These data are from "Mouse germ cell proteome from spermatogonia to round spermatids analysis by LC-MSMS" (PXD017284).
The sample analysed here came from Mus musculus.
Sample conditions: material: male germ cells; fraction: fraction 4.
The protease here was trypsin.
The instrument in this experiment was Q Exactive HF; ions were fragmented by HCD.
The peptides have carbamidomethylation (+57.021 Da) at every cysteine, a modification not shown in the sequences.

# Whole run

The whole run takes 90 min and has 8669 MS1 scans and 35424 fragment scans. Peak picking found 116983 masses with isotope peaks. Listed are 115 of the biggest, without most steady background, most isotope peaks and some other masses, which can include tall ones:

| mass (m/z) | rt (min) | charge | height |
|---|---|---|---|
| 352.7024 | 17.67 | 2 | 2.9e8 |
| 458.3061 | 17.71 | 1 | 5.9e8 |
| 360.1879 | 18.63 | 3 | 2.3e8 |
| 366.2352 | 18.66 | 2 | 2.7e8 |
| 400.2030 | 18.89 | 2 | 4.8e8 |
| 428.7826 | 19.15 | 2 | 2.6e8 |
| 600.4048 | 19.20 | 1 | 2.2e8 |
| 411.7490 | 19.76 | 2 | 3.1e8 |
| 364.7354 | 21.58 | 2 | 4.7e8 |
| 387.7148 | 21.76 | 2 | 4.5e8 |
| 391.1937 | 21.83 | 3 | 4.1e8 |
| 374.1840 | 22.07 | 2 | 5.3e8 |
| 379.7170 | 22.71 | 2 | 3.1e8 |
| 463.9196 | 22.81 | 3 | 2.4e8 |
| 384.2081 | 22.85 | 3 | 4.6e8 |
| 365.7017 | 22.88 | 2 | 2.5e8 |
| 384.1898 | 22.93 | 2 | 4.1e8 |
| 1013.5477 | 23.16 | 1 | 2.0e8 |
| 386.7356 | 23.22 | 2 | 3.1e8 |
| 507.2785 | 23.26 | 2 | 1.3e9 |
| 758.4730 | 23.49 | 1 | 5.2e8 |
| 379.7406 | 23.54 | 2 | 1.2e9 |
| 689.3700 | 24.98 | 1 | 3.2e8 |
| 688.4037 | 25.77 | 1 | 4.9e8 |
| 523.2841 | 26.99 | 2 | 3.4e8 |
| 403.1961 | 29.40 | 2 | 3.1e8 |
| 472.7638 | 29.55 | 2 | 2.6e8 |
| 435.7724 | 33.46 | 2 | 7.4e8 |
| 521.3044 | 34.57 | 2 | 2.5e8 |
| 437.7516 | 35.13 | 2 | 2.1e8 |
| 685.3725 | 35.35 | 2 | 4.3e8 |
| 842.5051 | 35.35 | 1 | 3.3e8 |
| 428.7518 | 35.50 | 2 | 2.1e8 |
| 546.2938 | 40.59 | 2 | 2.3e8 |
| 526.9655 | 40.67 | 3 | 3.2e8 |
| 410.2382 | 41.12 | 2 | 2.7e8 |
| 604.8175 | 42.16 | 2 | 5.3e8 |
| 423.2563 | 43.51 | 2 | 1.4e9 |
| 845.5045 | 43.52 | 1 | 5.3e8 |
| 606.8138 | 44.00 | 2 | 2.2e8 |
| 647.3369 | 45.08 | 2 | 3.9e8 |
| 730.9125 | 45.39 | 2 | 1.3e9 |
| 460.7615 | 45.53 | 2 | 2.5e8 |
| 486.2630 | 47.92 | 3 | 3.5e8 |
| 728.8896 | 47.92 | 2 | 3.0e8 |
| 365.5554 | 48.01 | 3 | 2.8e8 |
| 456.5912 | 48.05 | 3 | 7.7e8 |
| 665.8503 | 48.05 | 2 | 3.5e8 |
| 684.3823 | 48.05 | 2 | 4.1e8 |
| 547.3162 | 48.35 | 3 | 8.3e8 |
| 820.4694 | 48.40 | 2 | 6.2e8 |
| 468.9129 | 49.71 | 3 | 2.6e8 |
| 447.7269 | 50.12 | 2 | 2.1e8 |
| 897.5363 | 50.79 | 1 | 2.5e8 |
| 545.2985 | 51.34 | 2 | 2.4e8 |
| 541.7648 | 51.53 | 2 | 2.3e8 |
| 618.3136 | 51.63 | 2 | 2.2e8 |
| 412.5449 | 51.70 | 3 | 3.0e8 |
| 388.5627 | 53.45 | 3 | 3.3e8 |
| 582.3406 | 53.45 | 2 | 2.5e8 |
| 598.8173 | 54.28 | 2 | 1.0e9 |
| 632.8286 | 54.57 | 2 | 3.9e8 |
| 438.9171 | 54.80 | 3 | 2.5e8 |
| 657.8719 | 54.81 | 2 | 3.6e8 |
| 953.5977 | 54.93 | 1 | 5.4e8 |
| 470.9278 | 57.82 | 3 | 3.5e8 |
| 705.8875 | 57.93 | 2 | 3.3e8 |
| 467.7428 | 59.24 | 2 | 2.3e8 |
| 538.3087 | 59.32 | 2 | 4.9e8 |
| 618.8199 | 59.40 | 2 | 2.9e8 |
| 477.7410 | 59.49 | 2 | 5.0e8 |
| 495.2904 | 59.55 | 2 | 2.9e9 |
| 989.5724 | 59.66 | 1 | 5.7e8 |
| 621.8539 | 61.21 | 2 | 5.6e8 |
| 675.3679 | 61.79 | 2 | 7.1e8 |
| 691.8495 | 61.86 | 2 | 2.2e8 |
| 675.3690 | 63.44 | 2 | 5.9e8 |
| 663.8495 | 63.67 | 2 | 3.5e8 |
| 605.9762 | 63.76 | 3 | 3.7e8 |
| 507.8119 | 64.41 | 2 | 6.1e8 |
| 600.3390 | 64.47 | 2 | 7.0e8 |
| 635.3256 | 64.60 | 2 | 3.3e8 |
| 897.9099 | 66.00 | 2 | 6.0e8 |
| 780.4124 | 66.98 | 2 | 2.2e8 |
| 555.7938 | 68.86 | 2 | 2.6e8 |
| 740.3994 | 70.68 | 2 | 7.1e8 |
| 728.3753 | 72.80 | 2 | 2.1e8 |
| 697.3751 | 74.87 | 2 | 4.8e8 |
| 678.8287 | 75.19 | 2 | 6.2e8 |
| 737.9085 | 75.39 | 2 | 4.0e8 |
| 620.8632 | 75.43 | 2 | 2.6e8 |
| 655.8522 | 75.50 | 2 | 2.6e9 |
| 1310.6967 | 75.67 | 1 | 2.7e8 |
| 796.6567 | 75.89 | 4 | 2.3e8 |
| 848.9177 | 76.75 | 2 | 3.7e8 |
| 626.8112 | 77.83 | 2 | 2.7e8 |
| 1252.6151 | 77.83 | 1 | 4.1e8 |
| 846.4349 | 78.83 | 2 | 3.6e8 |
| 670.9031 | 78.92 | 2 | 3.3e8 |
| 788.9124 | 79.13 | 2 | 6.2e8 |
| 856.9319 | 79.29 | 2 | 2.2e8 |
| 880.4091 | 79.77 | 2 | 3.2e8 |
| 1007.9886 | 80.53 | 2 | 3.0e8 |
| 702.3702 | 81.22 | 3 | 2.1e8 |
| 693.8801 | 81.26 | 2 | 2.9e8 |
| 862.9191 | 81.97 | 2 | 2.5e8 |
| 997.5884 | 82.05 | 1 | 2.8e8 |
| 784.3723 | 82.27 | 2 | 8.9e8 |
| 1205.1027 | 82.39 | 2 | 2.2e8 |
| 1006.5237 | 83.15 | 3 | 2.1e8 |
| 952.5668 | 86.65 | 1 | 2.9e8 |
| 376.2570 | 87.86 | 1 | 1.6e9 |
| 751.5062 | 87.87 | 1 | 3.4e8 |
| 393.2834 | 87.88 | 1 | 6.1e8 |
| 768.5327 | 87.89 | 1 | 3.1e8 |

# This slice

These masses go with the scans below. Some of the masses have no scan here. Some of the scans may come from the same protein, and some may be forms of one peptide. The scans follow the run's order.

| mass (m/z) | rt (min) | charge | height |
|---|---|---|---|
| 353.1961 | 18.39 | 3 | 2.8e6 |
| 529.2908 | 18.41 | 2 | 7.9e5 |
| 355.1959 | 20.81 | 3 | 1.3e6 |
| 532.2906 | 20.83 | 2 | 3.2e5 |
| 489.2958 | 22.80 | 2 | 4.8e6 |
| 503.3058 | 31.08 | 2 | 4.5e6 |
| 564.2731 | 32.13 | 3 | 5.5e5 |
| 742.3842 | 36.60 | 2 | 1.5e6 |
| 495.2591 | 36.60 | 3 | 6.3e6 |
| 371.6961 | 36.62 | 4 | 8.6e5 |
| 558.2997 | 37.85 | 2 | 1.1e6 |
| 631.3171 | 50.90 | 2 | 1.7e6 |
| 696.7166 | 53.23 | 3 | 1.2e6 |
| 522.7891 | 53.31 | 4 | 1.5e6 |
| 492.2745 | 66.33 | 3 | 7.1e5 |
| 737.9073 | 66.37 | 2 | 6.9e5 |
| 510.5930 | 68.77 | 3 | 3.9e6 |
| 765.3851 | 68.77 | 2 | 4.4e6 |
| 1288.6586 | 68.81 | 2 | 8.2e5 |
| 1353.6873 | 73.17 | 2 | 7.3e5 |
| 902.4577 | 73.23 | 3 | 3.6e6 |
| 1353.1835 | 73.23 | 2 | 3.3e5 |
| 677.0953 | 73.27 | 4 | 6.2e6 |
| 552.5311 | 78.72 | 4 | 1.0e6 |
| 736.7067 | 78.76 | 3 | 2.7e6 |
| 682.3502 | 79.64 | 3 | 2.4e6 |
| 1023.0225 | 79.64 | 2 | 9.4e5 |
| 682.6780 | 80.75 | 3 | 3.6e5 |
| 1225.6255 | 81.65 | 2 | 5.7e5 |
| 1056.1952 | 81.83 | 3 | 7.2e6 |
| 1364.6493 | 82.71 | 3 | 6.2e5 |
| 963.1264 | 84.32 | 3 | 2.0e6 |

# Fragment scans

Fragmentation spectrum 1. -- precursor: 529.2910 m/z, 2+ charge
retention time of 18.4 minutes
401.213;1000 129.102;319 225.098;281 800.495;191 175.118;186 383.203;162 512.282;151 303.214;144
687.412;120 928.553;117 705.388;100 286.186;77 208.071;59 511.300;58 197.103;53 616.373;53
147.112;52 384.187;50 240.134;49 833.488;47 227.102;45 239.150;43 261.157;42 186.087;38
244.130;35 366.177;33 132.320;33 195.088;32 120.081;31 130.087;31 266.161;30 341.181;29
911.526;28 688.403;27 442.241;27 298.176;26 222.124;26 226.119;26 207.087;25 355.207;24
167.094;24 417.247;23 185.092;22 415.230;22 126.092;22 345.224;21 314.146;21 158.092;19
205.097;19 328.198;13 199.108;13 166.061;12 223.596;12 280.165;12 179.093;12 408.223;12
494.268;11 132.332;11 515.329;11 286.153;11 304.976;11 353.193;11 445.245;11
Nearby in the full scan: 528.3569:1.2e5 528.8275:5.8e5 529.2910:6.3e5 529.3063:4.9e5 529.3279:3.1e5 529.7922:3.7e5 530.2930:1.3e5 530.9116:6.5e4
Peptide matches: {"SHKPSLFNK": "high, 99%"}
Labelled peaks: 120.081 = imm. F; 129.102 = y1-H2O+; 130.087 = y1-NH3+; 147.112 = y1+; 197.103 = a2+; 207.087 = b2-H2O+; 225.098 = b2+; 244.130 = y2-NH3+; 261.157 = y2+; 353.193 = b3+; 408.223 = y3+; 417.247 = y7++; 705.388 = y6+; 833.488 = y7+

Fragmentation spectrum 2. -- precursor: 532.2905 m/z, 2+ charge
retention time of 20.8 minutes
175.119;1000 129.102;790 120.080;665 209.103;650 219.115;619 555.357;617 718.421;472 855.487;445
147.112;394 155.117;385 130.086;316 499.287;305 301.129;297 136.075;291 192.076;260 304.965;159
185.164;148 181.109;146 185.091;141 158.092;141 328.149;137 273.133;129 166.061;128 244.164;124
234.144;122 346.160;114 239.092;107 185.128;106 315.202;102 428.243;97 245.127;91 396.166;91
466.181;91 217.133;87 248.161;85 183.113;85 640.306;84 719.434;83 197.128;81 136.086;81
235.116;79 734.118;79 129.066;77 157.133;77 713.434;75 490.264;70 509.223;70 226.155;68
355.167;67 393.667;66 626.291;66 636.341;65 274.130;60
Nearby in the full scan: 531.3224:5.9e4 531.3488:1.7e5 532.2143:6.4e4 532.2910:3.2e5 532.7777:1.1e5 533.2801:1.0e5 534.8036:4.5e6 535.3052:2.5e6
Peptide matches: {"AHHYPVALR": "high, 98%"}
Labelled peaks: 136.075 = imm. Y; 158.092 = y1-NH3+; 175.119 = y1+; 181.109 = a2+; 209.103 = b2+; 328.149 = b3-H2O+; 346.160 = b3+; 428.243 = y7++; 509.223 = b4+; 555.357 = y5+; 718.421 = y6+; 855.487 = y7+

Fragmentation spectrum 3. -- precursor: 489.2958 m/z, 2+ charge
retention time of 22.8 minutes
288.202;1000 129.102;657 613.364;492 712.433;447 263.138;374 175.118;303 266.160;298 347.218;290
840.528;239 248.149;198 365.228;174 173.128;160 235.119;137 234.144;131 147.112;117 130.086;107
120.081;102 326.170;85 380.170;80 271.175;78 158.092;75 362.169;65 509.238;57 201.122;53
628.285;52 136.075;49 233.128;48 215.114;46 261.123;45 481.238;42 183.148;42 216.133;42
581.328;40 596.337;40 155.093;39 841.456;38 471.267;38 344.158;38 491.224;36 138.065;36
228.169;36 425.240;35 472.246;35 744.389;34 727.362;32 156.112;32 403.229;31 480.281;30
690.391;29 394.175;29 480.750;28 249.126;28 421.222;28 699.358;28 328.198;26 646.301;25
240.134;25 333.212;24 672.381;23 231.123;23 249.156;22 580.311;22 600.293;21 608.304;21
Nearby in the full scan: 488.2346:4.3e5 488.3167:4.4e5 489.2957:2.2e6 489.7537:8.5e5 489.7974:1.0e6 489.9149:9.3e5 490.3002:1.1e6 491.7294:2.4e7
Peptide matches: {"HKVPLDLR": "high, 99%"}
Labelled peaks: 158.092 = y1-NH3+; 175.118 = y1+; 228.169 = int(KV); 248.149 = b2-H2O+; 266.160 = b2+; 271.175 = y2-NH3+; 288.202 = y2+; 326.170 = int(PLD); 347.218 = b3-H2O+; 365.228 = b3+; 403.229 = y3+; 425.240 = int(VPLD); 596.337 = y5-NH3+; 613.364 = y5+; 672.381 = b6-H2O+; 690.391 = b6+; 712.433 = y6+; 840.528 = y7+
Probable second peptide in the scan: HPYTFVSK (2+, m/z 489.75): 147.112 = y1+; 234.144 = y2+; 235.119 = b2+; 333.212 = y3+; 480.281 = y4+; 581.328 = y5+; 744.389 = y6+

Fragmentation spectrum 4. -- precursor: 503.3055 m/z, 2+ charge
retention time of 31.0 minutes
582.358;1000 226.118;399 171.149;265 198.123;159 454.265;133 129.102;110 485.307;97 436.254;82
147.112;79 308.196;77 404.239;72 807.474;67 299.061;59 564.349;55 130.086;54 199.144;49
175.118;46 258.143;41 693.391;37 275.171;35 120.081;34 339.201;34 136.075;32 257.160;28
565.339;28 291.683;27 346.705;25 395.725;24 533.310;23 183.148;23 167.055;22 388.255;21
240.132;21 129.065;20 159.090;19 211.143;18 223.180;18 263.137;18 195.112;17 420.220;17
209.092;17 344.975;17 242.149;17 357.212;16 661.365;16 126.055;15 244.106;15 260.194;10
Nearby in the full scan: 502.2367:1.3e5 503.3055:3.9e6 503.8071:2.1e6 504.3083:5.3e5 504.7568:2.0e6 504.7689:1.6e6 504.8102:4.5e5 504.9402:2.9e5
Peptide matches: {"VVPQPPLQK": "high, 99%"}
Labelled peaks: 129.102 = y1-H2O+; 130.086 = y1-NH3+; 147.112 = y1+; 171.149 = a2+; 183.148 = int(PL-CO); 195.112 = int(PP); 198.123 = int(PQ-CO); 199.144 = b2+; 211.143 = int(PL); 226.118 = int(PQ); 242.149 = int(LQ); 257.160 = y2-H2O+; 258.143 = y2-NH3+; 275.171 = y2+; 291.683 = y5++; 308.196 = int(PPL); 339.201 = int(PLQ); 388.255 = y3+; 395.725 = y7-NH3++; 404.239 = y7++; 420.220 = int(PQPP); 436.254 = int(QPPL); 485.307 = y4+; 533.310 = int(PQPPL); 565.339 = y5-NH3+; 582.358 = y5+; 661.365 = int(PQPPLQ); 693.391 = y6-NH3+; 807.474 = y7+

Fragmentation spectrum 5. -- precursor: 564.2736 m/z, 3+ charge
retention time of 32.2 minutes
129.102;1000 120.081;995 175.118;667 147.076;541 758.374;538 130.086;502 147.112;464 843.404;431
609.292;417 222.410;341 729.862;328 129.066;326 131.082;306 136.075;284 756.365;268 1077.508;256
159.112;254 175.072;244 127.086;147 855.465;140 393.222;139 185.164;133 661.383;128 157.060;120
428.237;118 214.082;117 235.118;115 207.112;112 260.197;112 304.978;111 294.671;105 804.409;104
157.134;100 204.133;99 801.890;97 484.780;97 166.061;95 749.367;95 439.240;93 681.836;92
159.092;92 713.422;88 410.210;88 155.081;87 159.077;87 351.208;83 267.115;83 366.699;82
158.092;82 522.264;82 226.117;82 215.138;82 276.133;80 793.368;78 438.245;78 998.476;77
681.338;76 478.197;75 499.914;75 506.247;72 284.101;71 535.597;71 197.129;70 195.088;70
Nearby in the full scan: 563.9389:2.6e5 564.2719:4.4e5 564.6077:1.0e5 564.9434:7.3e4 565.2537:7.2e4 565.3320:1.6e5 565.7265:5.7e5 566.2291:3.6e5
Peptide matches: {"SSGPQRPHSFSEAFR with an M+1 precursor": "high, 99%"}
Labelled peaks: 120.081 = imm. F; 127.086 = int(GP-CO); 147.076 = a2+; 155.081 = int(GP); 157.060 = b2-H2O+; 158.092 = y1-NH3+; 175.072 = b2+; 175.118 = y1+; 214.082 = b3-H2O+; 226.117 = int(PQ); 235.118 = int(PH); 393.222 = y3+; 439.240 = int(GPQR); 522.264 = y4+; 609.292 = y5+; 681.338 = y11++; 681.836 = y11++ isotope; 729.862 = y12++; 749.367 = y13-H2O++; 756.365 = y6+; 758.374 = y13++; 793.368 = y14-NH3++; 801.890 = y14++; 843.404 = y7+; 1077.508 = y9+

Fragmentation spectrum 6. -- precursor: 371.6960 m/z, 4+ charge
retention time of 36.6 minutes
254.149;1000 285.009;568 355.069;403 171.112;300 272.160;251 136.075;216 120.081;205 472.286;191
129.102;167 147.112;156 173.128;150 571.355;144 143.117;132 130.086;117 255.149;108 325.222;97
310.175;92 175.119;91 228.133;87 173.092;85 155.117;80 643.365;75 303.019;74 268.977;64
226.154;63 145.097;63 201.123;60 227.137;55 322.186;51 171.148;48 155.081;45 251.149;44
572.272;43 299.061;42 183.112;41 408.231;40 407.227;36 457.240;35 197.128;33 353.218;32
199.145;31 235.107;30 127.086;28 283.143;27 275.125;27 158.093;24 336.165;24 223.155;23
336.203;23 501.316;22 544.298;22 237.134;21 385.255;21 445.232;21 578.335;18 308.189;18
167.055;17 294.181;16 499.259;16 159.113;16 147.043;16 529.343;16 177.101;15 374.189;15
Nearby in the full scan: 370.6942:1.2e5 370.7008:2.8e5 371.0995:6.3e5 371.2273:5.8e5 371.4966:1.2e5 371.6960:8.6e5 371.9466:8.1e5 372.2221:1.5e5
Peptide matches: {"VVHHLGPATDFYK": "high, 99%"}
Labelled peaks: 120.081 = imm. F; 129.102 = y1-H2O+; 130.086 = y1-NH3+; 136.075 = imm. Y; 147.112 = y1+; 171.148 = a2+; 199.145 = b2+; 237.134 = b4++; 310.175 = y2+; 322.186 = b6++; 336.203 = b3+; 457.240 = y3+; 572.272 = y4+; 643.365 = b6+

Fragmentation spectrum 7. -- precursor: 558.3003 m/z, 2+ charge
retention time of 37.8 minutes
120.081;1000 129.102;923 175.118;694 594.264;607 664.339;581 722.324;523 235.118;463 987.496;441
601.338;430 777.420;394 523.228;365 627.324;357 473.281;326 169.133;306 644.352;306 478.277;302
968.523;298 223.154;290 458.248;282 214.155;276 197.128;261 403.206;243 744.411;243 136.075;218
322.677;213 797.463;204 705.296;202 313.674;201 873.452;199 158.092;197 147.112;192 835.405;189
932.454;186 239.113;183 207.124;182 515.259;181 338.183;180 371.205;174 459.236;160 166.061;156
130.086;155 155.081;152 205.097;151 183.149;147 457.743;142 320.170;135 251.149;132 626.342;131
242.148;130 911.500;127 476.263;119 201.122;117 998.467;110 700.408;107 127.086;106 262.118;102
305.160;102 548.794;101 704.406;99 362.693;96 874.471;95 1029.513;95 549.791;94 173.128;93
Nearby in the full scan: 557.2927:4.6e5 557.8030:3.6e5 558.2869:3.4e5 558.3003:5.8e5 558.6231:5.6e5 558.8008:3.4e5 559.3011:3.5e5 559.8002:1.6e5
Peptide matches: {"FGGGPVQGLQR": "high, 99%"}
Labelled peaks: 120.081 = imm. F; 158.092 = y1-NH3+; 175.118 = y1+; 205.097 = b2+; 262.118 = b3+; 473.281 = y4+; 515.259 = b6+; 549.791 = prec-NH3++; 601.338 = y5+; 700.408 = y6+; 797.463 = y7+; 911.500 = y9+; 968.523 = y10+

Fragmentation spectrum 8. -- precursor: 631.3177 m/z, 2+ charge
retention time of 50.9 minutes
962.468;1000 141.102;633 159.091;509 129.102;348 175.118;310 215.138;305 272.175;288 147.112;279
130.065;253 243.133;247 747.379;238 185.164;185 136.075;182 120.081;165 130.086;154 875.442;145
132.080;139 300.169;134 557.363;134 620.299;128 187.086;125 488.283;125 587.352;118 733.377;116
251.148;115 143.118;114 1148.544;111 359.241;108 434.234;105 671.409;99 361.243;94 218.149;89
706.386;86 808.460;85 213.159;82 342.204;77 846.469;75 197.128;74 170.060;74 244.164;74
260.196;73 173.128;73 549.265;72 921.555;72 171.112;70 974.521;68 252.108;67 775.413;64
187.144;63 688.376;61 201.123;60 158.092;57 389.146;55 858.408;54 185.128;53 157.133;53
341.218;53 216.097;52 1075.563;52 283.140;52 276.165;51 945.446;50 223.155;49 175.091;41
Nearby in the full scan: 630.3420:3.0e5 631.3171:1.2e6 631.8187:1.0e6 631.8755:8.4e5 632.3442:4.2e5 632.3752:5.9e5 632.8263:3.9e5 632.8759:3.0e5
Peptide matches: {"IWSQCVELAR": "high, 99%"}
Labelled peaks: 158.092 = y1-NH3+; 159.091 = imm. W; 175.118 = y1+; 272.175 = a2+; 300.169 = b2+; 359.241 = y3+; 389.146 = int(CVE); 488.283 = y4+; 587.352 = y5+; 747.379 = y6+; 858.408 = y7-NH3+; 875.442 = y7+; 945.446 = y8-NH3+; 962.468 = y8+; 1148.544 = y9+
Probable second peptide in the scan: ELVLHNPVTLK (2+, m/z 631.87): 147.112 = y1+; 243.133 = b2+; 260.196 = y2+; 342.204 = b3+; 361.243 = y3+; 557.363 = y5+; 671.409 = y6+; 706.386 = b6+; 808.460 = y7+; 921.555 = y8+

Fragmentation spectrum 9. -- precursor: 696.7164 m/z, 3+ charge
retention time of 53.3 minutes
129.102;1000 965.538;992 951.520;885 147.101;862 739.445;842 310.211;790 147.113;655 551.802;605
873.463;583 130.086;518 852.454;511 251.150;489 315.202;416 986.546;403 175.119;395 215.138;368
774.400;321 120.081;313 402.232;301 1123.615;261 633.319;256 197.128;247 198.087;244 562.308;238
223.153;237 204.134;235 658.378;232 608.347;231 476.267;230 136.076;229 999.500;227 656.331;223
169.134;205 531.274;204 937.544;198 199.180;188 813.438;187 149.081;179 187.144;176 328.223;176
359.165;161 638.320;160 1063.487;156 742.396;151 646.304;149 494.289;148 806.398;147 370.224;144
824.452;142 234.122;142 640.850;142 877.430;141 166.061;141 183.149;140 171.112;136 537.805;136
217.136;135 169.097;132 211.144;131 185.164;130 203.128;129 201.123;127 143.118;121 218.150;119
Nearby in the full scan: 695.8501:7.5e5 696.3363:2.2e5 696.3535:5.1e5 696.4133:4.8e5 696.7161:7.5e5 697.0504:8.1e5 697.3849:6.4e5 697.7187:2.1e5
Peptide matches: {"DSRPLSPVLHLVKDESPAK": "high, 99%"}
Labelled peaks: 129.102 = y1-H2O+; 130.086 = y1-NH3+; 147.113 = y1+; 201.123 = y2-NH3+; 218.150 = y2+; 310.211 = int(PVL); 315.202 = y3+; 359.165 = b3+; 402.232 = y4+; 531.274 = y5+; 551.802 = b10++; 562.308 = y10++; 608.347 = b11++; 638.320 = b6-H2O+; 646.304 = y6+; 656.331 = b6+; 658.378 = y18+++; 774.400 = y7+; 852.454 = b8+; 873.463 = y8+; 937.544 = a9+; 965.538 = b9+; 986.546 = y9+; 1123.615 = y10+

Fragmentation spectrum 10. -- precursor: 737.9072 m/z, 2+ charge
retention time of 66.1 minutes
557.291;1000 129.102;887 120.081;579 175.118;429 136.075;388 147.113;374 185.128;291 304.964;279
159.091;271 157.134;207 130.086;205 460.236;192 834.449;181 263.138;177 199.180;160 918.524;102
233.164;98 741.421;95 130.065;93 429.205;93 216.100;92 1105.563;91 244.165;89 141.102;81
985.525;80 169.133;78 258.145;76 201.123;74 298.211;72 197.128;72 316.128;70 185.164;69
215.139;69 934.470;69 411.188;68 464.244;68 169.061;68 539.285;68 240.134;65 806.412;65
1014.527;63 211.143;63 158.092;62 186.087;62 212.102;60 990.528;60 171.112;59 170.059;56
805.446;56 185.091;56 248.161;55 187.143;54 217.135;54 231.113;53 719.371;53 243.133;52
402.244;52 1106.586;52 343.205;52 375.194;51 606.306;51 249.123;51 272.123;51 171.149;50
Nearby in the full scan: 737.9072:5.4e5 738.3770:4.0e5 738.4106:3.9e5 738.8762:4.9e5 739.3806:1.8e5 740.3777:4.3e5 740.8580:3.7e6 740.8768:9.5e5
Peptide matches: {"KTFISDLLPPTDK": "fairly high, 90%"}
Labelled peaks: 120.081 = imm. F; 129.102 = y1-H2O+; 130.086 = y1-NH3+; 147.113 = y1+; 411.188 = int(PPTD); 460.236 = y4+; 539.285 = y5-H2O+; 557.291 = y5+; 805.446 = b7+; 918.524 = b8+; 985.525 = y9+

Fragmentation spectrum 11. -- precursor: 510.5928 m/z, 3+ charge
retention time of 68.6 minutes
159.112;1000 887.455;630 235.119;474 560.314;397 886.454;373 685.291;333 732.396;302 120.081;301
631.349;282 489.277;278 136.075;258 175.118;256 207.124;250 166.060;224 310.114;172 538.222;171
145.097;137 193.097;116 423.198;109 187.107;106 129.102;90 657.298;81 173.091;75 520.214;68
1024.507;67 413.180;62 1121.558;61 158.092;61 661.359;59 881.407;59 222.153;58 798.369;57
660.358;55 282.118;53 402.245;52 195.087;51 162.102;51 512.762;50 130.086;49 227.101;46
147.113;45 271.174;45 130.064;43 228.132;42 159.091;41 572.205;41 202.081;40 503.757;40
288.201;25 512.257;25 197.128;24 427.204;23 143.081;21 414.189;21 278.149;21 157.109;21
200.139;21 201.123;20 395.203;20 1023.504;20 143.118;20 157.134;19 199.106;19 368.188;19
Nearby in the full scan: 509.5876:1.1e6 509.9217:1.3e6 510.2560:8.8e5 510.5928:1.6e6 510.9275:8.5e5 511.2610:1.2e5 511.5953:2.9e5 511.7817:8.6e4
Peptide matches: {"N(+0.98)GHIDFITAASNLR": "high, 98%"}
Labelled peaks: 120.081 = imm. F; 157.109 = y1-H2O+; 158.092 = y1-NH3+; 175.118 = y1+; 271.174 = y2-NH3+; 282.118 = a3+; 288.201 = y2+; 310.114 = b3+; 395.203 = a4+; 402.245 = y3+; 423.198 = b4+; 489.277 = y4+; 520.214 = b5-H2O+; 538.222 = b5+; 560.314 = y5+; 631.349 = y6+; 657.298 = a6+; 685.291 = b6+; 732.396 = y7+; 798.369 = b7+; 881.407 = b8-H2O+

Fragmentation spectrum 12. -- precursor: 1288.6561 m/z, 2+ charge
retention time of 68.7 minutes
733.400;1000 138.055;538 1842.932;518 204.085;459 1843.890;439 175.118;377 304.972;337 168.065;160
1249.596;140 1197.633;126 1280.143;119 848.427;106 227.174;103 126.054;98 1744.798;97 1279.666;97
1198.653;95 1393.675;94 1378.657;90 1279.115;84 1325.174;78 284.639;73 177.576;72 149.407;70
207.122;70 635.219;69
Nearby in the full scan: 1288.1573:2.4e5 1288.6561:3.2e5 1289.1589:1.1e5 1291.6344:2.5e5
Peptide matches: {"LLISLSQGNRDESTNVDMSLVQR with an M+1 precursor": "fairly high, 90%"}
Labelled peaks: 175.118 = y1+; 227.174 = b2+; 733.400 = y6+; 848.427 = y7+; 1378.657 = y12+

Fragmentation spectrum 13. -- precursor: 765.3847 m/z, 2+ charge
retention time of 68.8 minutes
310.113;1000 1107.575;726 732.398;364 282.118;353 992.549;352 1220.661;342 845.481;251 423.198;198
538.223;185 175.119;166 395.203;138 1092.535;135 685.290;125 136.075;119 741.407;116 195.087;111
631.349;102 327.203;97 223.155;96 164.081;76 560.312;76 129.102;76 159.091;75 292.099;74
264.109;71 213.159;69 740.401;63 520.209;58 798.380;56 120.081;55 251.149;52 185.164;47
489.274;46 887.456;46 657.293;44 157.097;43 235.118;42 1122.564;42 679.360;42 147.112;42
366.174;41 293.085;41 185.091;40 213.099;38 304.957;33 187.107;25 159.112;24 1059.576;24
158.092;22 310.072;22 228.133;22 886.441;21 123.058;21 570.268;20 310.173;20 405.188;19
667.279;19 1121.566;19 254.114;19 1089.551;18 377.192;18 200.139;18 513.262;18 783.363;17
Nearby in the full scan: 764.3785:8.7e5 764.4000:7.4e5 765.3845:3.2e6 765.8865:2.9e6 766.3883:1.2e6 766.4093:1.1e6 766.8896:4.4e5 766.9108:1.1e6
Same neutral mass as scan 11, in a different charge state and at about the same time. Recurring here: that scan's b5+, b6+, b7+, y1+, y4+, y5+, y6+ and y7+.
Peptide matches: {"N(+0.98)GHIDFITAASNLR": "high, 98%"}
Labelled peaks: 120.081 = imm. F; 158.092 = y1-NH3+; 175.119 = y1+; 195.087 = int(GH); 200.139 = int(NL-CO); 223.155 = int(HI-CO); 228.133 = int(NL); 251.149 = int(HI); 282.118 = a3+; 293.085 = b3-NH3+; 310.113 = b3+; 366.174 = int(HID); 395.203 = a4+; 405.188 = b4-H2O+; 423.198 = b4+; 489.274 = y4+; 520.209 = b5-H2O+; 538.223 = b5+; 560.312 = y5+; 631.349 = y6+; 657.293 = a6+; 667.279 = b6-H2O+; 679.360 = y12++; 685.290 = b6+; 732.398 = y7+; 798.380 = b7+; 845.481 = y8+; 992.549 = y9+; 1107.575 = y10+; 1220.661 = y11+

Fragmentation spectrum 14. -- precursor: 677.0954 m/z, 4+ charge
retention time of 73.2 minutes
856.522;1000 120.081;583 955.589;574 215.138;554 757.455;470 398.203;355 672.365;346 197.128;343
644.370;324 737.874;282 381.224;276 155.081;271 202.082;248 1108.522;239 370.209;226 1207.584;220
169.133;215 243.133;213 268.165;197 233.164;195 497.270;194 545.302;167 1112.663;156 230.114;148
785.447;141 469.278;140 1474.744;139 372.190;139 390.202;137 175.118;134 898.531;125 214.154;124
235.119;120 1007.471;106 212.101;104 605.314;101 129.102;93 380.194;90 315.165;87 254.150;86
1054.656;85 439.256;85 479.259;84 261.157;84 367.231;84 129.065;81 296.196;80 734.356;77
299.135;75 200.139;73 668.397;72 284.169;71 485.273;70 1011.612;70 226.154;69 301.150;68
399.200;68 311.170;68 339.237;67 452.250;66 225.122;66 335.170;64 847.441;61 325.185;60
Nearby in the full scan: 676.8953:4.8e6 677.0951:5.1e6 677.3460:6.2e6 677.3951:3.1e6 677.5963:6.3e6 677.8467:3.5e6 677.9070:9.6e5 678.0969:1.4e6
Peptide matches: {"EIFISNITQANPGIVTCLESHPHK": "fairly high, 90%"}
Labelled peaks: 120.081 = imm. F; 129.102 = y1-H2O+; 215.138 = a2+; 225.122 = b2-H2O+; 243.133 = b2+; 268.165 = int(PGI); 284.169 = y2+; 301.150 = int(TQA); 315.165 = int(ISN); 367.231 = int(PGIV); 372.190 = b3-H2O+; 381.224 = y3+; 390.202 = b3+; 485.273 = b4-H2O+; 605.314 = y5+; 734.356 = y6+; 737.874 = y13++; 847.441 = y7+; 1007.471 = y8+; 1108.522 = y9+; 1207.584 = y10+; 1474.744 = y13+
Probable second peptide in the scan: SGGPVVVLVQLER (2+, m/z 676.89): 175.118 = y1+; 202.082 = b3+; 299.135 = b4+; 398.203 = b5+; 497.270 = b6+; 545.302 = y4+; 644.370 = y5+; 757.455 = y6+; 856.522 = y7+; 955.589 = y8+; 1054.656 = y9+

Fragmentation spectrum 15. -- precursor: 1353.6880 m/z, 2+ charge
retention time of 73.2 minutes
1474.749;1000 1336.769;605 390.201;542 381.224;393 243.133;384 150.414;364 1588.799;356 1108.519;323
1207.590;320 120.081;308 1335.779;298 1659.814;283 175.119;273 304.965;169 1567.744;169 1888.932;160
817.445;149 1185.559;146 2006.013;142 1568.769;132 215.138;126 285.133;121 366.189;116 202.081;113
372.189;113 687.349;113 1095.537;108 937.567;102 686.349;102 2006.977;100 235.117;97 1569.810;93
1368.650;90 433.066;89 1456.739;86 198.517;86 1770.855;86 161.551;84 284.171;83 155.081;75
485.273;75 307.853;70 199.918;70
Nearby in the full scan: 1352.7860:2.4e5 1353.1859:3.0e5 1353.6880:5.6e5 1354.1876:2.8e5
Peptide matches: {"EIFISNITQANPGIVTCLESHPHK with an M+1 precursor": "fairly high, 90%"}
Labelled peaks: 120.081 = imm. F; 155.081 = int(PG); 202.081 = int(SN); 215.138 = a2+; 235.117 = int(HP); 243.133 = b2+; 284.171 = y2+; 372.189 = b3-H2O+; 381.224 = y3+; 390.201 = b3+; 485.273 = b4-H2O+; 686.349 = b6-H2O+; 687.349 = b6-H2O+ isotope; 817.445 = b7+; 1108.519 = y9+; 1207.590 = y10+; 1456.739 = y13-H2O+; 1474.749 = y13+; 1588.799 = y14+; 1659.814 = y15+; 1770.855 = y16-NH3+; 1888.932 = y17+

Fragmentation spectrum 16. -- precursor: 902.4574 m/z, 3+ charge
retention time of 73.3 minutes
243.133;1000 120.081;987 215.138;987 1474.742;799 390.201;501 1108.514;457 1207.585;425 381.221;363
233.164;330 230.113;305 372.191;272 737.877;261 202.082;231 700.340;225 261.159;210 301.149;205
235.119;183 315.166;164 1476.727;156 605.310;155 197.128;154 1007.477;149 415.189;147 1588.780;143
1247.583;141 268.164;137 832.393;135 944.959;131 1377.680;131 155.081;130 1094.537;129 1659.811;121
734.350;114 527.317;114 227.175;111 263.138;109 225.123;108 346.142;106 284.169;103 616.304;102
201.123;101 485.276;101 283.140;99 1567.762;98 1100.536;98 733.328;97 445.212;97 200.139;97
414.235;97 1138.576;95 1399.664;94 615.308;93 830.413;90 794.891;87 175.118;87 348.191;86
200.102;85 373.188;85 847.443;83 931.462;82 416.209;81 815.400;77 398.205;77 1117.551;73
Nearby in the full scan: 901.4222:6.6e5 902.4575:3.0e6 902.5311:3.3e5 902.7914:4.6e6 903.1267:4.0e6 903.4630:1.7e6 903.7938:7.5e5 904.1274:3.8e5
The same neutral mass as scan 14, in a different charge state and at about the same time. The peaks in common include that scan's y5+, y6+, y7+, y8+, y9+, y10+, y13+ and y13++.
Peptide matches: {"EIFISNITQANPGIVTCLESHPHK": "high, 99%"}
Labelled peaks: 120.081 = imm. F; 155.081 = int(PG); 200.102 = int(QA); 201.123 = int(IS); 202.082 = int(SN); 215.138 = a2+; 225.123 = b2-H2O+; 230.113 = int(TQ); 233.164 = int(IF-CO); 235.119 = int(HP); 243.133 = b2+; 261.159 = int(IF); 268.164 = int(PGI); 283.140 = int(ANP); 284.169 = y2+; 301.149 = int(TQA); 315.166 = int(ISN); 348.191 = int(FIS); 372.191 = b3-H2O+; 381.221 = y3+; 390.201 = b3+; 414.235 = int(ITQA); 415.189 = int(TQAN); 416.209 = int(SNIT); 485.276 = b4-H2O+; 605.310 = y5+; 734.350 = y6+; 737.877 = y13++; 794.891 = y14++; 830.413 = y15++; 847.443 = y7+; 944.959 = y17++; 1007.477 = y8+; 1100.536 = b10-NH3+; 1108.514 = y9+; 1207.585 = y10+; 1377.680 = y12+; 1474.742 = y13+; 1588.780 = y14+; 1659.811 = y15+

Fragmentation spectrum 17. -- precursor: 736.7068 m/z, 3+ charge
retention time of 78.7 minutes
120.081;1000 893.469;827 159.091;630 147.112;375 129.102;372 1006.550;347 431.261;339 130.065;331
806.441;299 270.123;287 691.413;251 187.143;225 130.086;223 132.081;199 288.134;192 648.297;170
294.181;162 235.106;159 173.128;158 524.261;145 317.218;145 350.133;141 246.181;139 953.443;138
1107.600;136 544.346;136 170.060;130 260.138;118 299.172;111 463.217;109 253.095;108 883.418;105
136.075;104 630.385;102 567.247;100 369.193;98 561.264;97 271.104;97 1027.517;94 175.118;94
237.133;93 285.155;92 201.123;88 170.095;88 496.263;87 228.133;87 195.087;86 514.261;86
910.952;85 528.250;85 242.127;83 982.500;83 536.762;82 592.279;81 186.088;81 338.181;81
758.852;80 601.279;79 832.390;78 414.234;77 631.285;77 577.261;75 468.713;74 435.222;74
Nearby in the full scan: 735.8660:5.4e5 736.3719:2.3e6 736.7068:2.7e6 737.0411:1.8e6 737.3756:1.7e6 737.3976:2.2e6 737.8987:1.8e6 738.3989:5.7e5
Peptide matches: {"WTVHGKEDFTLSDFINAVK with an M+1 precursor": "high, 99%"}
Labelled peaks: 120.081 = imm. F; 129.102 = y1-H2O+; 130.086 = y1-NH3+; 147.112 = y1+; 159.091 = imm. W; 173.128 = int(TV-CO); 186.088 = int(NA); 195.087 = int(HG); 201.123 = int(TV); 228.133 = int(IN); 237.133 = int(VH); 246.181 = y2+; 260.138 = a2+; 270.123 = b2-H2O+; 285.155 = int(NAV); 288.134 = b2+; 299.172 = int(INA); 317.218 = y3+; 338.181 = int(TVH); 350.133 = int(SDF); 369.193 = b3-H2O+; 414.234 = y4-NH3+; 431.261 = y4+; 463.217 = int(LSDF); 468.713 = b8-NH3++; 496.263 = a4+; 524.261 = b4+; 544.346 = y5+; 592.279 = b10-H2O++; 601.279 = b10++; 691.413 = y6+; 758.852 = b13++; 806.441 = y7+; 832.390 = b14++; 893.469 = y8+; 910.952 = y16++; 953.443 = b8+; 1006.550 = y9+; 1107.600 = y10+

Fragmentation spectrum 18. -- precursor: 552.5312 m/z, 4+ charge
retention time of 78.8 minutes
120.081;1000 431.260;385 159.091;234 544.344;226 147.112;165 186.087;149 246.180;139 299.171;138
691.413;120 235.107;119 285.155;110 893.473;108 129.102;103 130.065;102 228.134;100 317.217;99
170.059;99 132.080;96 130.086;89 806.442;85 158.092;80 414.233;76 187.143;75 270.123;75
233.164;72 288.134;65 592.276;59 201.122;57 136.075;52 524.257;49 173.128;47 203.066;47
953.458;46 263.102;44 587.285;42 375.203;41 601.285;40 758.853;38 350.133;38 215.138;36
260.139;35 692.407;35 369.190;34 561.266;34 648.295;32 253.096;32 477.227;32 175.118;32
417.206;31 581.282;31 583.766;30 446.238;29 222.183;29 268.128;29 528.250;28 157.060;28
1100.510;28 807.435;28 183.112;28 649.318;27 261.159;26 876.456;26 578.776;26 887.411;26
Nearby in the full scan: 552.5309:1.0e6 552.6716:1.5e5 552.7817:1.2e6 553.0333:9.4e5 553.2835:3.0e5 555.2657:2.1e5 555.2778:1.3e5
Peptide matches: {"WTVHGKEDFTLSDFINAVK": "high, 99%"}
Labelled peaks: 120.081 = imm. F; 129.102 = y1-H2O+; 130.086 = y1-NH3+; 147.112 = y1+; 158.092 = int(NA-CO); 159.091 = imm. W; 173.128 = int(TV-CO); 183.112 = int(TV-H2O); 186.087 = int(NA); 187.143 = int(TL-CO); 201.122 = int(TV); 203.066 = int(SD); 215.138 = int(TL); 228.134 = int(IN); 233.164 = int(FI-CO); 235.107 = int(DF-CO); 246.180 = y2+; 260.139 = a2+; 261.159 = int(FI); 263.102 = int(DF); 270.123 = b2-H2O+; 285.155 = int(NAV); 288.134 = b2+; 299.171 = int(INA); 317.217 = y3+; 350.133 = int(SDF); 369.190 = b3-H2O+; 375.203 = int(FIN); 414.233 = y4-NH3+; 431.260 = y4+; 446.238 = int(FINA); 477.227 = b8++; 524.257 = b4+; 544.344 = y5+; 581.282 = b5+; 592.276 = b10-H2O++; 601.285 = b10++; 649.318 = b11-NH3++; 691.413 = y6+; 758.853 = b13++; 806.442 = y7+; 893.473 = y8+; 1100.510 = b9+

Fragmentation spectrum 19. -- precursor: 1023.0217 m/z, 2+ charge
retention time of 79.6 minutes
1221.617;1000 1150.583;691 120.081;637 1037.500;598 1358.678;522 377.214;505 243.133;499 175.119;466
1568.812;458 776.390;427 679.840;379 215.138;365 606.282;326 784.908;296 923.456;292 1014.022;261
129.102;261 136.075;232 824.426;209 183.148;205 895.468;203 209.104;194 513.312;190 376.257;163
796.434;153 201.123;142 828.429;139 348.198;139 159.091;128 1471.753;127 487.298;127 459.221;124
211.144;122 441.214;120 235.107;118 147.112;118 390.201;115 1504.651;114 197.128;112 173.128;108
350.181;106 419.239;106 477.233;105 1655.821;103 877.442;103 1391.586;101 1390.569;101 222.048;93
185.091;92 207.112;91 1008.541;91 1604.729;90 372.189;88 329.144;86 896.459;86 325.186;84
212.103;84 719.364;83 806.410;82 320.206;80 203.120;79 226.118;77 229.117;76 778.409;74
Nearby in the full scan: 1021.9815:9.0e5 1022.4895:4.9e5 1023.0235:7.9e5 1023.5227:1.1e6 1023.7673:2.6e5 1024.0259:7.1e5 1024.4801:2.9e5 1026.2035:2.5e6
Peptide matches: {"ELFSPLHALNFGIGGDTTR": "high, 99%"}
Labelled peaks: 120.081 = imm. F; 175.119 = y1+; 183.148 = int(PL-CO); 185.091 = int(SP); 207.112 = int(FS-CO); 209.104 = int(HA); 211.144 = int(PL); 215.138 = a2+; 235.107 = int(FS); 243.133 = b2+; 372.189 = b3-H2O+; 377.214 = y3+; 390.201 = b3+; 419.239 = int(PLHA); 459.221 = b4-H2O+; 477.233 = b4+; 606.282 = y6+; 679.840 = y13++; 719.364 = y7+; 776.390 = y8+; 784.908 = y15++; 796.434 = a7+; 806.410 = b7-H2O+; 824.426 = b7+; 828.429 = y16++; 895.468 = b8+; 923.456 = y9+; 1008.541 = b9+; 1014.022 = prec-H2O++; 1037.500 = y10+; 1150.583 = y11+; 1221.617 = y12+; 1358.678 = y13+; 1471.753 = y14+; 1568.812 = y15+

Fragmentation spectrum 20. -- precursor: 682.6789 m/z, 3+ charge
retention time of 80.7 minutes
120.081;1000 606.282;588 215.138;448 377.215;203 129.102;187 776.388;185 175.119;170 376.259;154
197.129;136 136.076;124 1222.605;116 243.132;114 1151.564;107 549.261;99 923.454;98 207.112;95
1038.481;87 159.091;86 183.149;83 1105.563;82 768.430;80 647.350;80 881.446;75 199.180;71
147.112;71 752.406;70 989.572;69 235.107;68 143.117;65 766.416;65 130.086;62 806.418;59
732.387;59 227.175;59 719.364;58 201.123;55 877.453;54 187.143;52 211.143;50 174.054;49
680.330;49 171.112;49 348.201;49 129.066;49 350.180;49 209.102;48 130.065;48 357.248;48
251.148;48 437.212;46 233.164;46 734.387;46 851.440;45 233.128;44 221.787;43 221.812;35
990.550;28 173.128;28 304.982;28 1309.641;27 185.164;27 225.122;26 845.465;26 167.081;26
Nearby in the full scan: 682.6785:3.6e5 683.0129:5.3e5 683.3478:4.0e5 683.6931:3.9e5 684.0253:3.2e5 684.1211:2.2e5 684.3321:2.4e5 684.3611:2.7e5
Against scan 19, the neutral mass is about 0.99 Da heavier. Recurring here: that scan's b2+, y1+, y3+, y6+, y7+, y8+ and y9+. Shifted by that mass, divided by the ion's charge: scan 19's y10+ to 1038.481, y11+ to 1151.564, y12+ to 1222.605, y13++ to 680.330.
Peptide matches: {"ELFSPLHALN(+0.98)FGIGGDTTR": "high, 99%"}
Labelled peaks: 120.081 = imm. F; 143.117 = int(GI-CO); 171.112 = int(GI); 175.119 = y1+; 183.149 = int(PL-CO); 207.112 = int(FS-CO); 209.102 = int(HA); 211.143 = int(PL); 215.138 = a2+; 225.122 = b2-H2O+; 235.107 = int(FS); 243.132 = b2+; 251.148 = int(LH); 348.201 = int(PLH); 377.215 = y3+; 437.212 = int(HALN(+0.98)); 549.261 = y5+; 606.282 = y6+; 647.350 = int(PLHALN(+0.98)); 680.330 = y13++; 719.364 = y7+; 776.388 = y8+; 806.418 = b7-H2O+; 877.453 = b8-H2O+; 923.454 = y9+; 990.550 = b9-H2O+; 1038.481 = y10+; 1105.563 = b10-H2O+; 1151.564 = y11+; 1222.605 = y12+; 1309.641 = b12-H2O+

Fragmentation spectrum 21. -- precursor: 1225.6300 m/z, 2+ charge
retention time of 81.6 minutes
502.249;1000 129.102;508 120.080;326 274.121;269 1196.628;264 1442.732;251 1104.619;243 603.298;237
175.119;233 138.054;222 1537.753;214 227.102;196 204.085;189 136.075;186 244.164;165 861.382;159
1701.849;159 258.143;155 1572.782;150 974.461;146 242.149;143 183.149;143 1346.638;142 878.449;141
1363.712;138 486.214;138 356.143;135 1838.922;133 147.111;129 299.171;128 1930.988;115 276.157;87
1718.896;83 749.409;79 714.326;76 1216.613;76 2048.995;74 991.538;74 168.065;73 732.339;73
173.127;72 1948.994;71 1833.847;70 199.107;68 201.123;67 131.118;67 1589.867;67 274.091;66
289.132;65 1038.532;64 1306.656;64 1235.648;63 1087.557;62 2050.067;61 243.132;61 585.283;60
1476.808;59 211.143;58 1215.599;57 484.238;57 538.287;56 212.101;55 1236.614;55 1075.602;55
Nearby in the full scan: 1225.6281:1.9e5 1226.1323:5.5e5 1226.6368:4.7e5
Peptide matches: {"ICKPLHELIMQLLEETPEEK": "high, 99%"}
Labelled peaks: 129.102 = y1-H2O+; 147.111 = y1+; 183.149 = int(PL-CO); 199.107 = int(TP); 211.143 = int(PL); 227.102 = int(PE); 242.149 = int(QL); 243.132 = int(EL); 258.143 = y2-H2O+; 274.121 = b2+; 276.157 = y2+; 289.132 = int(CK); 356.143 = int(PEE); 484.238 = y4-H2O+; 502.249 = y4+; 585.283 = y5-H2O+; 603.298 = y5+; 714.326 = y6-H2O+; 732.339 = y6+; 749.409 = b6+; 861.382 = y7+; 878.449 = b7+; 974.461 = y8+; 991.538 = b8+; 1087.557 = y9+; 1104.619 = b9+; 1215.599 = y10+; 1216.613 = prec-H2O++; 1235.648 = b10+; 1346.638 = y11+; 1363.712 = b11+; 1442.732 = y12-NH3+; 1476.808 = b12+; 1589.867 = b13+; 1701.849 = y14+; 1838.922 = y15+; 1930.988 = b16-H2O+; 1948.994 = b16+

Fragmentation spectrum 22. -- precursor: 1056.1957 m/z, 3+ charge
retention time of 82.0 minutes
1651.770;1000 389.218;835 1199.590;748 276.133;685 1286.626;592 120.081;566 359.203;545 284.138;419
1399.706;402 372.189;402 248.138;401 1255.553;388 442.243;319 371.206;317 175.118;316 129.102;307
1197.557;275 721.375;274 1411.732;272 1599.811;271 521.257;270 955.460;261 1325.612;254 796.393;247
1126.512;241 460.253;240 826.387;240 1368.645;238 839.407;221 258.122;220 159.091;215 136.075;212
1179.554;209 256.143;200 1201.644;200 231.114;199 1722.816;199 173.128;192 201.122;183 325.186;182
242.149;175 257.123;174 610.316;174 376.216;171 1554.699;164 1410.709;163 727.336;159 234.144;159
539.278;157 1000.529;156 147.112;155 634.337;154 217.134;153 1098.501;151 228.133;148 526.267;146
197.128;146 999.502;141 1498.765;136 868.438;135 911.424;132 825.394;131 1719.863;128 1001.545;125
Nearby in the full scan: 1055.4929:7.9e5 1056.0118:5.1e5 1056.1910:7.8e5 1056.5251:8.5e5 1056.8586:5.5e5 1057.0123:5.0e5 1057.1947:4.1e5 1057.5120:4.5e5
Peptide matches: {"EIHGMTGLN(+0.98)GSVQQITVISPFSFSIGDTTK with an M+1 precursor": "fairly high, 90%"}
Labelled peaks: 120.081 = imm. F; 129.102 = y1-H2O+; 147.112 = y1+; 372.189 = int(GSVQ); 521.257 = y5+; 634.337 = y6+; 721.375 = y7+; 727.336 = b14++; 825.394 = b16-H2O++; 839.407 = b8+; 868.438 = y8+; 955.460 = y9+; 1098.501 = b11+; 1179.554 = b12-H2O+; 1197.557 = b12+; 1199.590 = y11+; 1286.626 = y12+; 1325.612 = b13+; 1399.706 = y13+; 1498.765 = y14+; 1599.811 = y15+

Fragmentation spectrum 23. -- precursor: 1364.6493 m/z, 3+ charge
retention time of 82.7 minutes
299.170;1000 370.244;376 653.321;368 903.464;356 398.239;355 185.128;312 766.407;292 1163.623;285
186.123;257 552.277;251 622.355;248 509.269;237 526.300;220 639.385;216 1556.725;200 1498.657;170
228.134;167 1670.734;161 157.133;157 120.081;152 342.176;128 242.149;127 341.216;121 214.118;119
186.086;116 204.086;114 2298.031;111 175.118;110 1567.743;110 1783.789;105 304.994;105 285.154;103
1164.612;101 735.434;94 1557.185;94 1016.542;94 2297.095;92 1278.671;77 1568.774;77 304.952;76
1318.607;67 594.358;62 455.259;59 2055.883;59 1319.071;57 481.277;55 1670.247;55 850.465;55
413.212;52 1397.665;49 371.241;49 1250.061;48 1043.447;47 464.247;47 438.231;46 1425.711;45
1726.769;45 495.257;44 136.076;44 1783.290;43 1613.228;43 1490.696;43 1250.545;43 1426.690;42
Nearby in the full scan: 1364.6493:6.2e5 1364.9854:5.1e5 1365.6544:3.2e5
Peptide matches: {"LANVQLLDIDGGFVHSDGAISCHDMFDFLHLTGGGYAK with an M+1 precursor": "high, 99%"}
Labelled peaks: 120.081 = imm. F; 136.076 = imm. Y; 157.133 = a2+; 185.128 = b2+; 186.086 = int(AN); 186.123 = int(NV-CO); 214.118 = int(NV); 228.134 = int(VQ); 242.149 = int(QL); 285.154 = int(ANV); 299.170 = b3+; 341.216 = int(VQL); 342.176 = int(NVQ); 370.244 = a4+; 398.239 = b4+; 413.212 = int(ANVQ); 438.231 = y4+; 455.259 = int(NVQL); 495.257 = y5+; 509.269 = b5-NH3+; 526.300 = b5+; 552.277 = y6+; 622.355 = b6-NH3+; 639.385 = b6+; 653.321 = y7+; 735.434 = b7-NH3+; 766.407 = y8+; 850.465 = b8-NH3+; 903.464 = y9+; 1016.542 = y10+; 1163.623 = y11+; 1250.061 = y23++; 1278.671 = y12+; 1318.607 = y24++; 1425.711 = y13+; 1498.657 = y28++; 1670.247 = y31++; 1726.769 = y32++; 2055.883 = y18+

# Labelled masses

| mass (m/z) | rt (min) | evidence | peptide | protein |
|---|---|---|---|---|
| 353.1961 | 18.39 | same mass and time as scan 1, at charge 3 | SHKPSLFNK | Uba6 |
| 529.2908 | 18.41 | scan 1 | SHKPSLFNK | Uba6 |
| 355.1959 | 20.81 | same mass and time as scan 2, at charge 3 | AHHYPVALR | Fastk |
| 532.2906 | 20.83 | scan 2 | AHHYPVALR | Fastk |
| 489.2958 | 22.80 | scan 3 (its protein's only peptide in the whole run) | HKVPLDLR | Hyal2 (rests on one peptide) |
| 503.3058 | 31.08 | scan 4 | VVPQPPLQK | Sec24b |
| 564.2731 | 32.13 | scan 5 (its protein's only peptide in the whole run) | SSGPQRPHSFSEAFR with an M+1 precursor | Cdc42bpg (rests on one peptide) |
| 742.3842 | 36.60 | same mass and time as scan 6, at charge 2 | VVHHLGPATDFYK | Sec24b |
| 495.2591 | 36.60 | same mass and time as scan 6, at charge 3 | VVHHLGPATDFYK | Sec24b |
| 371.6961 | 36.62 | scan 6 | VVHHLGPATDFYK | Sec24b |
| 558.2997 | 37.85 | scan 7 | FGGGPVQGLQR | Fastk |
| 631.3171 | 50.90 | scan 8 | IWSQCVELAR | Uba6 |
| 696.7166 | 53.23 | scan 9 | DSRPLSPVLHLVKDESPAK | Sec24b |
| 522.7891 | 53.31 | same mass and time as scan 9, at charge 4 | DSRPLSPVLHLVKDESPAK | Sec24b |
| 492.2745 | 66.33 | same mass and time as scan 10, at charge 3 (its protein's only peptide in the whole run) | KTFISDLLPPTDK | Heatr3 (rests on one peptide) |
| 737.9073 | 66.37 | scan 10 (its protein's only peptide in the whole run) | KTFISDLLPPTDK | Heatr3 (rests on one peptide) |
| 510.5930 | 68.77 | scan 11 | N(+0.98)GHIDFITAASNLR | Uba6 |
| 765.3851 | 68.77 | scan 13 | N(+0.98)GHIDFITAASNLR | Uba6 |
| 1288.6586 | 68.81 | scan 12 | LLISLSQGNRDESTNVDMSLVQR with an M+1 precursor | Anxa11 |
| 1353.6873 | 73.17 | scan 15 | EIFISNITQANPGIVTCLESHPHK with an M+1 precursor | Uba6 |
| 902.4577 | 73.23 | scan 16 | EIFISNITQANPGIVTCLESHPHK | Uba6 |
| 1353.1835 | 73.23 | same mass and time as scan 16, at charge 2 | EIFISNITQANPGIVTCLESHPHK | Uba6 |
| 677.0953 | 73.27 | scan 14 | EIFISNITQANPGIVTCLESHPHK | Uba6 |
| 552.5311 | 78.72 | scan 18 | WTVHGKEDFTLSDFINAVK | Uba6 |
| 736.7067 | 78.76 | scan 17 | WTVHGKEDFTLSDFINAVK with an M+1 precursor | Uba6 |
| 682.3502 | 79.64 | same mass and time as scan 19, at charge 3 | ELFSPLHALNFGIGGDTTR | Pafah1b2 |
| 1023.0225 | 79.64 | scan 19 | ELFSPLHALNFGIGGDTTR | Pafah1b2 |
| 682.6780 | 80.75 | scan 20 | ELFSPLHALN(+0.98)FGIGGDTTR | Pafah1b2 |
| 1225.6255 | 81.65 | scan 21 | ICKPLHELIMQLLEETPEEK | Pafah1b2 |
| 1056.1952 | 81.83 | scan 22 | EIHGMTGLN(+0.98)GSVQQITVISPFSFSIGDTTK with an M+1 precursor | Uba6 |
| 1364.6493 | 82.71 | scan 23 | LANVQLLDIDGGFVHSDGAISCHDMFDFLHLTGGGYAK with an M+1 precursor | Pafah1b2 |
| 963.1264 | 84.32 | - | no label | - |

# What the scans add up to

- Scans 1, 8, 11, 13, 14, 15, 16, 17, 18 and 22: 6 peptides of Ubiquitin-like modifier-activating enzyme 6 (Uba6, Q8C7R4). These scans cover residues 215-238, 249-278, 650-658, 695-704, 856-869 and 958-976 of its 1053 residues.
- Scans 2 and 7: 2 peptides of Fas-activated serine/threonine kinase (Fastk, Q9JIX9). These scans cover residues 39-49 and 73-81 of its 511 residues.
- Scans 4, 6 and 9: 3 peptides of SEC24 homolog B, COPII coat complex component (Sec24b, Q80ZX0). These scans cover residues 820-832, 1122-1130 and 1202-1220 of its 1251 residues.
- Scans 19, 20, 21 and 23: 3 peptides of Platelet-activating factor acetylhydrolase IB subunit alpha2 (Pafah1b2, Q61206). These scans cover residues 61-79 and 167-224 of its 229 residues.